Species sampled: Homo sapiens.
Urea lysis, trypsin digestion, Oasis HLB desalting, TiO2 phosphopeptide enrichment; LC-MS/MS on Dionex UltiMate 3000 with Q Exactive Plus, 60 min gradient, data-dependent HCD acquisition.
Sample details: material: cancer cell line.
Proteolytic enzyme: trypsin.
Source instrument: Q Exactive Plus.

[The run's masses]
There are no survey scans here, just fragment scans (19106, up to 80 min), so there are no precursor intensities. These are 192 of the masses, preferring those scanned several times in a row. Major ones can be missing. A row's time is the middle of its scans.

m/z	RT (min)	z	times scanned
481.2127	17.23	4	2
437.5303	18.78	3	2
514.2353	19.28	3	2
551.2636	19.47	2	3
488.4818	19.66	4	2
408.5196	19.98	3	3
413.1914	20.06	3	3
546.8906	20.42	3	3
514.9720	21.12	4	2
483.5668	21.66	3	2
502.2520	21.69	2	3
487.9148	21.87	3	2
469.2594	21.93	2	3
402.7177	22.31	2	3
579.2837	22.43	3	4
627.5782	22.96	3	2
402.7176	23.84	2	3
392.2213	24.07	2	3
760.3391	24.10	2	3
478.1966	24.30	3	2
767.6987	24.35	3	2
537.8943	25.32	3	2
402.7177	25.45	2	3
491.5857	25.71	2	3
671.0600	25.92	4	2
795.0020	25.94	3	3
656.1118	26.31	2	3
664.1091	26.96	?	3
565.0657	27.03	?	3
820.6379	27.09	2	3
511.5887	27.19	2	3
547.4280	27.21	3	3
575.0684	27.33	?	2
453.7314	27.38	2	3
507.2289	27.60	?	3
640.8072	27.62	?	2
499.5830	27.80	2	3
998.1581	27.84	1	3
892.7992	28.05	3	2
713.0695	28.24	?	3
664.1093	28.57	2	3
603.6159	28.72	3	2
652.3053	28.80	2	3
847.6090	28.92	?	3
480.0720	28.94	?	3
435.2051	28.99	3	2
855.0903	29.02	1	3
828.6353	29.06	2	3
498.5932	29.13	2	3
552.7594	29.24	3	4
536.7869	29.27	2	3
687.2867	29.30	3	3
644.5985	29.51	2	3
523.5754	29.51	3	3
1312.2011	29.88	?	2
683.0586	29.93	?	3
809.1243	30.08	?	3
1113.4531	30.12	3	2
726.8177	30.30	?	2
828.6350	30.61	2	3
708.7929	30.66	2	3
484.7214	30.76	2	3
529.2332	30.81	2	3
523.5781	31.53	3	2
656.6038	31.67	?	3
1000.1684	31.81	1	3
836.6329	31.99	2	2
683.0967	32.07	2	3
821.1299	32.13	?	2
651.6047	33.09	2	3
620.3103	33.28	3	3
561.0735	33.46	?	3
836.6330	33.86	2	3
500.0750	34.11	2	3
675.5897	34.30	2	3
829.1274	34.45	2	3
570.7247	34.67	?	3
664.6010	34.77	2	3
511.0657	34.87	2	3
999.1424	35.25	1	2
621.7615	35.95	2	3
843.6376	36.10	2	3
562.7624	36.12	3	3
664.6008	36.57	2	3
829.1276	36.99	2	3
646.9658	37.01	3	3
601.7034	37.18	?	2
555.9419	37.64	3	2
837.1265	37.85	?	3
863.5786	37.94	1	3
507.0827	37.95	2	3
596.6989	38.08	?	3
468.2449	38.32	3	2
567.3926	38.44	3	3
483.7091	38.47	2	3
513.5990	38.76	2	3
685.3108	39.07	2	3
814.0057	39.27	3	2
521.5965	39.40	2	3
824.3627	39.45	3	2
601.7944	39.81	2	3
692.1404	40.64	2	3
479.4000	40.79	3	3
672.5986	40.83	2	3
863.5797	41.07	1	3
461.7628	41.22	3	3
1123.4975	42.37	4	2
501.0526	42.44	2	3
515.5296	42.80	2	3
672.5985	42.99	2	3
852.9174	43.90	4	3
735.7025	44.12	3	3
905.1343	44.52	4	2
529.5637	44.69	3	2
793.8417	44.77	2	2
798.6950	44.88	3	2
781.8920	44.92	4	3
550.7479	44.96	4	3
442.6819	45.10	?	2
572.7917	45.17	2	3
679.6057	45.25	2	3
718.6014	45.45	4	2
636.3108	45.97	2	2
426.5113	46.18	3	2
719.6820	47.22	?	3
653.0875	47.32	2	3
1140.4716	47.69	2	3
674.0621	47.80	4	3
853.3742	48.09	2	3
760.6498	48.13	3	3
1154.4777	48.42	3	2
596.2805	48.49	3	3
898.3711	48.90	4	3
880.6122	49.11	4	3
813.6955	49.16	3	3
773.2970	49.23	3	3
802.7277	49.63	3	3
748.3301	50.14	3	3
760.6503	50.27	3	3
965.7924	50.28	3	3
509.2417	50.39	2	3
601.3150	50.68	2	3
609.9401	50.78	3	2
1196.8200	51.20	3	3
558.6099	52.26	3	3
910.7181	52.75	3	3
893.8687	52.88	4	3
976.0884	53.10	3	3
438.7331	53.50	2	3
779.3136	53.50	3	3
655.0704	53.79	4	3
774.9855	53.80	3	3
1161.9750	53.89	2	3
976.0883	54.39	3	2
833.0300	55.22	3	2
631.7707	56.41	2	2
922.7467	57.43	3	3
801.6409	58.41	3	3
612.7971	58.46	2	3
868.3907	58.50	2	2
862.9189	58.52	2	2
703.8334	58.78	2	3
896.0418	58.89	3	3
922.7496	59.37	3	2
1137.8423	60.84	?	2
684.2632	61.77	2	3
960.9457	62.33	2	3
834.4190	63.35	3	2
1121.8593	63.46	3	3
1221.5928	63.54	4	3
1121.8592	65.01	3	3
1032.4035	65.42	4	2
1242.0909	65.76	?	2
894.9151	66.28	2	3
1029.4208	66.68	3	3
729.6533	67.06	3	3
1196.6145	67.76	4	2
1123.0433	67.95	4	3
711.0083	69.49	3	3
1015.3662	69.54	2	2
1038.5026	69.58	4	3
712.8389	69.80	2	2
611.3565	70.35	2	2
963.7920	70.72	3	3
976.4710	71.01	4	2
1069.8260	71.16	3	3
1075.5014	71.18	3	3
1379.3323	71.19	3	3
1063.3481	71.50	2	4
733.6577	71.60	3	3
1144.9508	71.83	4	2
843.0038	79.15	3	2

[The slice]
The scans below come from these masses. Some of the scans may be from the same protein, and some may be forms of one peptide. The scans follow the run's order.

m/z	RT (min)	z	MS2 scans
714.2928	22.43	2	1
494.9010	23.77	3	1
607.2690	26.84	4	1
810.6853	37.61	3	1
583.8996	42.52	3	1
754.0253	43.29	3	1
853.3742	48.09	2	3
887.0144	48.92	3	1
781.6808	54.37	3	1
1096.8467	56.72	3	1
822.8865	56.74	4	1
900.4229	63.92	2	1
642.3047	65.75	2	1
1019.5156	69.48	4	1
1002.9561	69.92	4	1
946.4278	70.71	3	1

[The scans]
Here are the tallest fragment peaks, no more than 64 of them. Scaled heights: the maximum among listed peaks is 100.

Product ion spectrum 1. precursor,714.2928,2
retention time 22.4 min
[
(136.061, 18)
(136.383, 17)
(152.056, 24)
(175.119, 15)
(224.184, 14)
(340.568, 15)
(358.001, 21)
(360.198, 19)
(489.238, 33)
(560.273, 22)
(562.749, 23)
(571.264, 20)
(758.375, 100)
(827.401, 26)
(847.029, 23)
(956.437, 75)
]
Proposed peptide: STGQES[+79.9663]PTAENAR
P(correct): 90%
Protein: Ribosomal biogenesis protein LAS1L (LAS1L, Q9Y4W2)
Fragment annotation:
| m/z | ion |
|---|---|
| 175.12 | y1 |
| 360.20 | y3 |
| 489.24 | y4 |
| 560.27 | y5 |
| 758.38 | y7 |
| 827.40 | y8-H3PO4 |
| 956.44 | y9-H3PO4 |
| 571.26 | y11-H3PO4++ |

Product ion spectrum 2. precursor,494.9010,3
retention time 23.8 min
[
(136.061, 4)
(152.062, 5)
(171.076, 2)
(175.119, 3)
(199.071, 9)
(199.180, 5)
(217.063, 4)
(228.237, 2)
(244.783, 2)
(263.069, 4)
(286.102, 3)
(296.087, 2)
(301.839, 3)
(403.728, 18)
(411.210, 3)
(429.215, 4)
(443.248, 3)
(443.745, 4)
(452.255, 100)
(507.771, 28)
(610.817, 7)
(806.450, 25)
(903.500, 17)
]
Proposed peptide: unidentified

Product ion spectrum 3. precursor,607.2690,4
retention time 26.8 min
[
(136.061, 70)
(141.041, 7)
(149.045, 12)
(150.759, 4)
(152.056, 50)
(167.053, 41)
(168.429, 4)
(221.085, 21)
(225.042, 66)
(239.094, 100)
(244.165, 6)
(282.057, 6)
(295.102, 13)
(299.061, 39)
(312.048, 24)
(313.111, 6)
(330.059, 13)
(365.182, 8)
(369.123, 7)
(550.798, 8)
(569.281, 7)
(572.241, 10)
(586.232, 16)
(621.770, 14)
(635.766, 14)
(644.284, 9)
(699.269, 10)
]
Proposed peptide: QESC[+57.0215]SPHHPQVLAQQGSGSS[+79.9663]PK
P(correct): 45%
Alternatives: QESC[+57.0215]SPHHPQVLAQQGS[+79.9663]GSSPK 5%; QESC[+57.0215]SPHHPQVLAQQGSGS[+79.9663]SPK 5%
Too few site-determining ions to place the modification firmly.
Protein: Zinc finger protein 687 (ZNF687, Q8N1G0), if the peptide is right
Fragment annotation for the first candidate:
| m/z | ion |
|---|---|
| 244.17 | y2 |
| 699.27 | y7 |
| 644.28 | b11++ |
| 313.11 | y6-NH3++ |
| 365.18 | y8-H3PO4++ |
| 586.23 | b10-NH3++ |
| 635.77 | b11-NH3++ |

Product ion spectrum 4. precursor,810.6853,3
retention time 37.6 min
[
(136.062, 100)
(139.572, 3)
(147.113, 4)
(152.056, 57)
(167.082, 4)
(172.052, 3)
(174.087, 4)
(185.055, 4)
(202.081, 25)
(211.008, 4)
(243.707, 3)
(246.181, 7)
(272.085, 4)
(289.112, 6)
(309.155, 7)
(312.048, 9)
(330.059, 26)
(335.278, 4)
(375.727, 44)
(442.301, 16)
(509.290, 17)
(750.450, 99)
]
Proposed peptide: SNSQSDSHDEEVS[+79.9663]PTPPNPVVK
P(correct): 85%
Alternatives: SNSQSDSHDEEVSPT[+79.9663]PPNPVVK 5%
Too few site-determining ions to place the modification firmly.
Protein: cAMP-dependent protein kinase type I-beta regulatory subunit (PRKAR1B, P31321)
Fragment annotation for the first candidate:
| m/z | ion |
|---|---|
| 147.11 | y1 |
| 246.18 | y2 |
| 442.30 | y4 |
| 750.45 | y7 |
| 375.73 | y7++ |
| 202.08 | b2 |
| 289.11 | b3 |
| 509.29 | y10-H3PO4++ |
| 185.06 | b2-NH3 |
| 272.09 | b3-NH3 |
| 174.09 | a2 |
| 309.16 | int PPN |

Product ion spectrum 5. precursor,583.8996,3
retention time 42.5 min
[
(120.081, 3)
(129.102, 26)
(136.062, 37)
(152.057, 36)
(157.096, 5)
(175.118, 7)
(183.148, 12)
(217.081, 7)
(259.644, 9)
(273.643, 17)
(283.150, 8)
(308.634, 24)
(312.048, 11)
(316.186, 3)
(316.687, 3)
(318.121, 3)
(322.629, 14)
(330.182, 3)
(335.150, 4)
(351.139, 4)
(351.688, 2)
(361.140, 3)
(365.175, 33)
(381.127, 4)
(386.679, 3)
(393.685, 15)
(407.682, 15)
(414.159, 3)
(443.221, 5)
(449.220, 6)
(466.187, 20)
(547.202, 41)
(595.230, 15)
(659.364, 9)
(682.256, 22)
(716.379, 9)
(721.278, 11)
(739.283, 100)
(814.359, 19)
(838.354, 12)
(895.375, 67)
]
Proposed peptide: GRS[+79.9663]PS[+79.9663]PIGVGSEMC[+57.0215]R
P(correct): 99%
Protein: Microtubule cross-linking factor 1 (MTCL1, Q9Y4B5)
Fragment annotation:
| m/z | ion |
|---|---|
| 175.12 | y1 |
| 335.15 | y2 |
| 466.19 | y3 |
| 595.23 | y4 |
| 682.26 | y5 |
| 739.28 | y6 |
| 838.35 | y7 |
| 895.38 | y8 |
| 381.13 | b3 |
| 318.12 | y2-NH3 |
| 721.28 | y6-H2O |
| 361.14 | y6-H2O++ |
| 283.15 | b3-H3PO4 |
| 547.20 | b5-H3PO4 |
| 322.63 | b6-H3PO4++ |
| 814.36 | b8-H3PO4 |
| 407.68 | b8-H3PO4++ |
| 129.10 | int GV-CO |
| 157.10 | int GV |
| 217.08 | int SE |

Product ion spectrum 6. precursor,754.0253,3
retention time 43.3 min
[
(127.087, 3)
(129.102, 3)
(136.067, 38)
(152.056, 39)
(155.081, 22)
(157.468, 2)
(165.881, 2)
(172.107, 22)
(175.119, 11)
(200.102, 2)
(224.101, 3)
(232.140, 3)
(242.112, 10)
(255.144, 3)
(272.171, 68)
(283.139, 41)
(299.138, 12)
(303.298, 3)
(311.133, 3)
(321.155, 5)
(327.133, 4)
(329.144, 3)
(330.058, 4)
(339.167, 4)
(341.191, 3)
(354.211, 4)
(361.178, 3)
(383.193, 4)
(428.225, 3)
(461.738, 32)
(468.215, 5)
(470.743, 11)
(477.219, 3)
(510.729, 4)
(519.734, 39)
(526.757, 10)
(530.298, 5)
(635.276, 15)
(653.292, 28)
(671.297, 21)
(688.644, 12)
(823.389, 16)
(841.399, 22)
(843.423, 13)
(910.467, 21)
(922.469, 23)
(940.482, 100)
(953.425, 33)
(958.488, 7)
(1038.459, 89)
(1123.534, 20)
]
Proposed peptide: VAPGPSSGSTPGQVPGSSALSS[+79.9663]PR
P(correct): 85%
Alternatives: VAPGPSSGSTPGQVPGSSALS[+79.9663]SPR 5%
Too few site-determining ions to place the modification firmly.
Protein: Neuron navigator 1 (NAV1, Q8NEY1)
Fragment annotation for the first candidate:
| m/z | ion |
|---|---|
| 175.12 | y1 |
| 272.17 | y2 |
| 1038.46 | y10 |
| 519.73 | y10++ |
| 841.40 | b10 |
| 1123.53 | b13 |
| 255.14 | y2-NH3 |
| 341.19 | y3-H3PO4 |
| 428.23 | y4-H3PO4 |
| 843.42 | y9-H3PO4 |
| 940.48 | y10-H3PO4 |
| 470.74 | y10-H3PO4++ |
| 510.73 | y10-H2O++ |
| 653.29 | y13-NH3++ |
| 823.39 | b10-H2O |
| 127.09 | int PG-CO |
| 155.08 | int PG |
| 224.10 | int GPS-H2O |
| 242.11 | int GPS |
| 283.14 | int PGQ |
| 329.14 | int GPSS |
| 339.17 | int PGPS |

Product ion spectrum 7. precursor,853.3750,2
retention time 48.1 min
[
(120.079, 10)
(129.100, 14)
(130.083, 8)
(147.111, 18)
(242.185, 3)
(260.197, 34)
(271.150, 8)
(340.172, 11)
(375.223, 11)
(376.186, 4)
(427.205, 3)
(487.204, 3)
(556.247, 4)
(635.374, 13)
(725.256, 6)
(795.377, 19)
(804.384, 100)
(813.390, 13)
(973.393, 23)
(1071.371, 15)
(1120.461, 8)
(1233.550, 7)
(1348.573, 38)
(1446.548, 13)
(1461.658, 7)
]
Proposed peptide: RNS[+79.9663]SEASSGDFLDLK
P(correct): 99%
Protein: Jupiter microtubule associated homolog 1 (JPT1, Q9UK76)
Fragment annotation:
| m/z | ion |
|---|---|
| 147.11 | y1 |
| 260.20 | y2 |
| 375.22 | y3 |
| 635.37 | y5 |
| 271.15 | b2 |
| 725.26 | b6 |
| 1071.37 | b10 |
| 1446.55 | b13 |
| 129.10 | y1-H2O |
| 242.19 | y2-H2O |
| 340.17 | b3-H3PO4 |
| 427.21 | b4-H3PO4 |
| 556.25 | b5-H3PO4 |
| 973.39 | b10-H3PO4 |
| 487.20 | b10-H3PO4++ |
| 1120.46 | b11-H3PO4 |
| 1233.55 | b12-H3PO4 |
| 1348.57 | b13-H3PO4 |
| 1461.66 | b14-H3PO4 |
| 804.38 | precursor-H3PO4++ |
| 376.19 | int DFL |
| 120.08 | imm. F |

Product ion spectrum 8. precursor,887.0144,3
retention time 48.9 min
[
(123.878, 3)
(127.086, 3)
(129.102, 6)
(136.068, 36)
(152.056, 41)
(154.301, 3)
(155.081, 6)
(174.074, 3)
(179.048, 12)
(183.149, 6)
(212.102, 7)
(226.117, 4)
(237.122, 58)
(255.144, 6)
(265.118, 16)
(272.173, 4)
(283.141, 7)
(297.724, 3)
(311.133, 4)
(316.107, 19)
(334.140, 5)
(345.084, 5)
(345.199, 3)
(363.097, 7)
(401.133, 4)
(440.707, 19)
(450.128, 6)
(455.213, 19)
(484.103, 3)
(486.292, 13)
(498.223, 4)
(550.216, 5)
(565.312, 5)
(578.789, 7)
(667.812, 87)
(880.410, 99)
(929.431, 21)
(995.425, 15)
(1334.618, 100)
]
Proposed peptide: TYS[+79.9663]DTDSC[+57.0215]SDIPLEDPDRPVHC[+57.0215]
P(correct): 35%
Alternatives: TYSDTDSC[+57.0215]S[+79.9663]DIPLEDPDRPVHC[+57.0215] 20%; TYSDTDS[+79.9663]C[+57.0215]SDIPLEDPDRPVHC[+57.0215] 15%; TYSDT[+79.9663]DSC[+57.0215]SDIPLEDPDRPVHC[+57.0215] 10%
Too few site-determining ions to place the modification firmly.
Protein: Pleckstrin homology domain-containing family A member 3 (PLEKHA3, Q9HB20)
Fragment annotation for the first candidate:
| m/z | ion |
|---|---|
| 179.05 | y1 |
| 316.11 | y2 |
| 880.41 | y7 |
| 440.71 | y7++ |
| 498.22 | y8++ |
| 1334.62 | y11 |
| 667.81 | y11++ |
| 265.12 | b2 |
| 334.14 | b3-H3PO4 |
| 550.22 | b5-H3PO4 |
| 237.12 | a2 |
| 345.08 | int DSC[+57.0215]-H2O |
| 363.10 | int DSC[+57.0215] |
| 450.13 | int DSC[+57.0215]S |
| 455.21 | int PLED |
| 565.31 | int PDRPV |

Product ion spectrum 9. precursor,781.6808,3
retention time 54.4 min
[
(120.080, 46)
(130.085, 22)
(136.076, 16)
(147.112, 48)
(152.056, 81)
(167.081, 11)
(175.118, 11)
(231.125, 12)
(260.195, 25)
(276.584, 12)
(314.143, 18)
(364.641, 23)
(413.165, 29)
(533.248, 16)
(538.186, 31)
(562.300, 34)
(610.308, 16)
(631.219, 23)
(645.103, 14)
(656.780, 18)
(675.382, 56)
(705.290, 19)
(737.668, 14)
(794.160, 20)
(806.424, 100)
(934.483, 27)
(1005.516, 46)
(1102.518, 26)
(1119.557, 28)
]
Proposed peptide: KHS[+79.9663]ES[+79.9663]PPSTLNAQMLNGMIK
P(correct): 95%
Protein: Myelin regulatory factor (MYRF, Q9Y2G1)
Fragment annotation:
| m/z | ion |
|---|---|
| 147.11 | y1 |
| 260.20 | y2 |
| 562.30 | y5 |
| 675.38 | y6 |
| 806.42 | y7 |
| 934.48 | y8 |
| 1005.52 | y9 |
| 1119.56 | y10 |
| 130.09 | y1-NH3 |
| 631.22 | b5-H3PO4 |
| 364.64 | b6-H3PO4++ |
| 413.17 | b7-H3PO4++ |
| 314.14 | int NAQ |

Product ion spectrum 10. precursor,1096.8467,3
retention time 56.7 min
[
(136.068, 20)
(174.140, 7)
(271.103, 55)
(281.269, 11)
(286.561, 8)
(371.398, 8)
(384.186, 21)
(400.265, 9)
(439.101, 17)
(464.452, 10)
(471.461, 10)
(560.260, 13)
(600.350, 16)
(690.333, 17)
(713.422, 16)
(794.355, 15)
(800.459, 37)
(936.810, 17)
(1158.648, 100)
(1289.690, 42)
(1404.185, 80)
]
Proposed peptide: SNS[+79.9663]IPTHEAAFELYSGSQMGSTLSLAERPK
P(correct): 55%
Alternatives: S[+79.9663]NSIPTHEAAFELYSGSQMGSTLSLAERPK 35%
Too few site-determining ions to place the modification firmly.
Protein: Neuron navigator 1 (NAV1, Q8NEY1)
Fragment annotation for the first candidate:
| m/z | ion |
|---|---|
| 400.27 | y3 |
| 600.35 | y5 |
| 713.42 | y6 |
| 800.46 | y7 |
| 1158.65 | y11 |
| 1289.69 | y12 |
| 1404.19 | y26++ |
| 271.10 | b3-H3PO4 |
| 384.19 | b4-H3PO4 |
| 690.33 | b13-H3PO4++ |

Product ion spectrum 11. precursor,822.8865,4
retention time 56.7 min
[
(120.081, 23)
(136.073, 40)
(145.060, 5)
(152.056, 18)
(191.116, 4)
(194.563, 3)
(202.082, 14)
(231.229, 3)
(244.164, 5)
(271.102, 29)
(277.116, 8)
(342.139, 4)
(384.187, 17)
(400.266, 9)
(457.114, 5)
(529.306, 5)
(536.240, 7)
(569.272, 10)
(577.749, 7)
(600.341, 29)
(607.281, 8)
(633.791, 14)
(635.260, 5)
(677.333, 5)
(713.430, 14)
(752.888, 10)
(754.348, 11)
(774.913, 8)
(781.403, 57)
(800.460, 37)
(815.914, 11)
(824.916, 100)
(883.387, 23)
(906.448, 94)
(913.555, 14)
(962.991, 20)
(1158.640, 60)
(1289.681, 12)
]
Proposed peptide: SNS[+79.9663]IPTHEAAFELYSGSQMGSTLSLAERPK
P(correct): 90%
Alternatives: SNSIPT[+79.9663]HEAAFELYSGSQMGSTLSLAERPK 10%
Too few site-determining ions to place the modification firmly.
Protein: Neuron navigator 1 (NAV1, Q8NEY1)
Fragment annotation for the first candidate:
| m/z | ion |
|---|---|
| 244.16 | y2 |
| 400.27 | y3 |
| 529.31 | y4 |
| 600.34 | y5 |
| 713.43 | y6 |
| 800.46 | y7 |
| 913.56 | y8 |
| 1158.64 | y11 |
| 1289.68 | y12 |
| 752.89 | y14++ |
| 781.40 | y15++ |
| 824.92 | y16++ |
| 906.45 | y17++ |
| 962.99 | y18++ |
| 202.08 | b2 |
| 815.91 | y16-H2O++ |
| 271.10 | b3-H3PO4 |
| 384.19 | b4-H3PO4 |
| 569.27 | b11-H3PO4++ |
| 633.79 | b12-H3PO4++ |
| 145.06 | int SG |
| 277.12 | int FE |
| 607.28 | int PTHEAA |
| 120.08 | imm. F |
| 136.07 | imm. Y |

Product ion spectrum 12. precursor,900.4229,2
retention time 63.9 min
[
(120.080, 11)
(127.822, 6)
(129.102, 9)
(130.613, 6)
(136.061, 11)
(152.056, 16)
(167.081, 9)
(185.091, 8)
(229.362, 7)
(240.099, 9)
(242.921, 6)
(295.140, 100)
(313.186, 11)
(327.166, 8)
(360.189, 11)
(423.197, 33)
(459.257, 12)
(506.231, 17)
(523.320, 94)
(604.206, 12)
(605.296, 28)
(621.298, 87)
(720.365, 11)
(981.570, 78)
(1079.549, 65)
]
Proposed peptide: S[+79.9663]PQQTVPYVVPLS[+79.9663]PK
P(correct): 98%
Protein: Sex comb on midleg-like protein 2 (SCML2, Q9UQR0)
Fragment annotation:
| m/z | ion |
|---|---|
| 621.30 | y5 |
| 720.37 | y6 |
| 1079.55 | y9 |
| 129.10 | y1-H2O |
| 313.19 | y3-H3PO4 |
| 506.23 | y4-H2O |
| 523.32 | y5-H3PO4 |
| 981.57 | y9-H3PO4 |
| 167.08 | b2-H3PO4 |
| 295.14 | b3-H3PO4 |
| 423.20 | b4-H3PO4 |
| 604.21 | b5-H2O |
| 459.26 | int VPYV |

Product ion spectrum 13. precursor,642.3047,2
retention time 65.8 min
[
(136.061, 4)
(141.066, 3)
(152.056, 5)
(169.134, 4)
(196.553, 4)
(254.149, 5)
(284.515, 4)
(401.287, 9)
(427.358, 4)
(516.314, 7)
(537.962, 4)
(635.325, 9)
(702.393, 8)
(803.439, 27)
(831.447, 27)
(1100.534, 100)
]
Proposed peptide: LS[+79.9663]AETWDLLR
P(correct): 99%
Protein: G-protein-signaling modulator 1 (GPSM1, Q86YR5)
Fragment annotation:
| m/z | ion |
|---|---|
| 401.29 | y3 |
| 516.31 | y4 |
| 702.39 | y5 |
| 803.44 | y6 |
| 254.15 | b3-H3PO4 |

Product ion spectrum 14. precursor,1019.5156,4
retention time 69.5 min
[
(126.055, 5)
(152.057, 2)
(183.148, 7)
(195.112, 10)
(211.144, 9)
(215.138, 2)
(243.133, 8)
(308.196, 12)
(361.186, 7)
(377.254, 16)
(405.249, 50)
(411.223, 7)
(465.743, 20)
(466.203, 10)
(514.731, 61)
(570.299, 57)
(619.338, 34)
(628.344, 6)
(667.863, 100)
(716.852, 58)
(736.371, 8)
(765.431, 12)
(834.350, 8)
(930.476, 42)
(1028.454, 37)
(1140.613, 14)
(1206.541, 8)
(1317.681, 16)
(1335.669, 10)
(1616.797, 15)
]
Proposed peptide: LEVSVDGLTLSPDPEERPGAEGAPLLPPPLPPPS[+79.9663]PPGSGR
P(correct): 60%
Protein: Golgi resident protein GCP60 (ACBD3, Q9H3P7), if the peptide is right
Fragment annotation:
| m/z | ion |
|---|---|
| 570.30 | y6 |
| 834.35 | y8 |
| 466.20 | y9++ |
| 1028.45 | y10 |
| 514.73 | y10++ |
| 716.85 | y14++ |
| 243.13 | b2 |
| 736.37 | y8-H3PO4 |
| 930.48 | y10-H3PO4 |
| 465.74 | y10-H3PO4++ |
| 1140.61 | y12-H3PO4 |
| 619.34 | y13-H3PO4++ |
| 667.86 | y14-H3PO4++ |
| 411.22 | b4-H2O |
| 215.14 | a2 |
| 183.15 | int PL-CO |
| 195.11 | int PP |
| 211.14 | int PL |
| 308.20 | int LPP |
| 405.25 | int LPPP |

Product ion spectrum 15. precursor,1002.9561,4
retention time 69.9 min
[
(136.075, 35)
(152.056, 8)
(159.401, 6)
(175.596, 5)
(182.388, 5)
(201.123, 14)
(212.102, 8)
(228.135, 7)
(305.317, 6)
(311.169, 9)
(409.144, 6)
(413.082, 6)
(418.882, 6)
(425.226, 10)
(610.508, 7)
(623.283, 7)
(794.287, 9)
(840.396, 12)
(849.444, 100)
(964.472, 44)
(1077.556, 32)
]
Proposed peptide: VQT[+79.9663]PPWHPPGAPS[+79.9663]PGLLQDSDSLSGSYLDPNYQSIK
P(correct): 25%
Alternatives: VQT[+79.9663]PPWHPPGAPSPGLLQDSDSLS[+79.9663]GSYLDPNYQSIK 5%; VQT[+79.9663]PPWHPPGAPSPGLLQDSDS[+79.9663]LSGSYLDPNYQSIK 5%; VQT[+79.9663]PPWHPPGAPSPGLLQDS[+79.9663]DSLSGSYLDPNYQSIK 5%
Too few site-determining ions to place the modification firmly.
Protein: Myelin regulatory factor (MYRF, Q9Y2G1), if the peptide is right
Fragment annotation for the first candidate:
| m/z | ion |
|---|---|
| 849.44 | y7 |
| 425.23 | y7++ |
| 964.47 | y8 |
| 1077.56 | y9 |
| 228.14 | b2 |
| 409.14 | b3 |
| 311.17 | b3-H3PO4 |
| 201.12 | int SL |
| 212.10 | int PN |
| 136.08 | imm. Y |

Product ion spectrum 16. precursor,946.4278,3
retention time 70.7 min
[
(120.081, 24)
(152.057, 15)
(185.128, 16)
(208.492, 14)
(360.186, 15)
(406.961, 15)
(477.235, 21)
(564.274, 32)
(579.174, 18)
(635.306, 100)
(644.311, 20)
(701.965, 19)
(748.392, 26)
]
Proposed peptide: IAQPSM[+15.9949]TAS[+79.9663]PQTEEFFDLIASSQSR
P(correct): 60%
Alternatives: IAQPS[+79.9663]M[+15.9949]TASPQTEEFFDLIASSQSR 15%; IAQPSM[+15.9949]TASPQT[+79.9663]EEFFDLIASSQSR 10%; IAQPSM[+15.9949]T[+79.9663]ASPQTEEFFDLIASSQSR 5%
Too few site-determining ions to place the modification firmly.
Protein: G-protein-signaling modulator 1 (GPSM1, Q86YR5)
Fragment annotation for the first candidate:
| m/z | ion |
|---|---|
| 477.24 | y4 |
| 564.27 | y5 |
| 635.31 | y6 |
| 748.39 | y7 |
| 185.13 | b2 |
| 644.31 | b6 |
| 120.08 | imm. F |

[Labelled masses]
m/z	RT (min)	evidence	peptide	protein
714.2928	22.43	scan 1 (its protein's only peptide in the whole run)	STGQES[+79.9663]PTAENAR	LAS1L (rests on one peptide)
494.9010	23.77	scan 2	not assigned	-
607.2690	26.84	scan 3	QESC[+57.0215]SPHHPQVLAQQGSGSS[+79.9663]PK (only a guess)	ZNF687, if the peptide is right
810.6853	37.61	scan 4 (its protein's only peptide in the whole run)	SNSQSDSHDEEVS[+79.9663]PTPPNPVVK (site uncertain)	PRKAR1B (rests on one peptide)
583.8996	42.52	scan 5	GRS[+79.9663]PS[+79.9663]PIGVGSEMC[+57.0215]R	MTCL1
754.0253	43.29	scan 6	VAPGPSSGSTPGQVPGSSALSS[+79.9663]PR (site uncertain)	NAV1
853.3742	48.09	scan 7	RNS[+79.9663]SEASSGDFLDLK	JPT1
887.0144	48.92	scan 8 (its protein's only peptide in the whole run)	TYS[+79.9663]DTDSC[+57.0215]SDIPLEDPDRPVHC[+57.0215] (site uncertain)	PLEKHA3 (rests on one peptide)
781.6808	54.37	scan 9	KHS[+79.9663]ES[+79.9663]PPSTLNAQMLNGMIK	MYRF
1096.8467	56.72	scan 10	SNS[+79.9663]IPTHEAAFELYSGSQMGSTLSLAERPK (site uncertain)	NAV1
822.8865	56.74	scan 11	SNS[+79.9663]IPTHEAAFELYSGSQMGSTLSLAERPK (site uncertain)	NAV1
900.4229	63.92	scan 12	S[+79.9663]PQQTVPYVVPLS[+79.9663]PK	SCML2
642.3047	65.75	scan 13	LS[+79.9663]AETWDLLR	GPSM1
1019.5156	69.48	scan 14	LEVSVDGLTLSPDPEERPGAEGAPLLPPPLPPPS[+79.9663]PPGSGR (uncertain)	ACBD3, if the peptide is right
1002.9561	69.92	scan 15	VQT[+79.9663]PPWHPPGAPS[+79.9663]PGLLQDSDSLSGSYLDPNYQSIK (only a guess)	MYRF, if the peptide is right
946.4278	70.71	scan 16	IAQPSM[+15.9949]TAS[+79.9663]PQTEEFFDLIASSQSR (site uncertain)	GPSM1

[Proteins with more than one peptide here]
- Scans 6, 10 and 11: 2 peptides of Neuron navigator 1 (NAV1, Q8NEY1). These scans cover residues 1012-1041 and 1361-1384 of its 1877 residues.
- Scans 13 and 16: 2 peptides of G-protein-signaling modulator 1 (GPSM1, Q86YR5). These scans cover residues 412-421 and 537-561 of its 675 residues.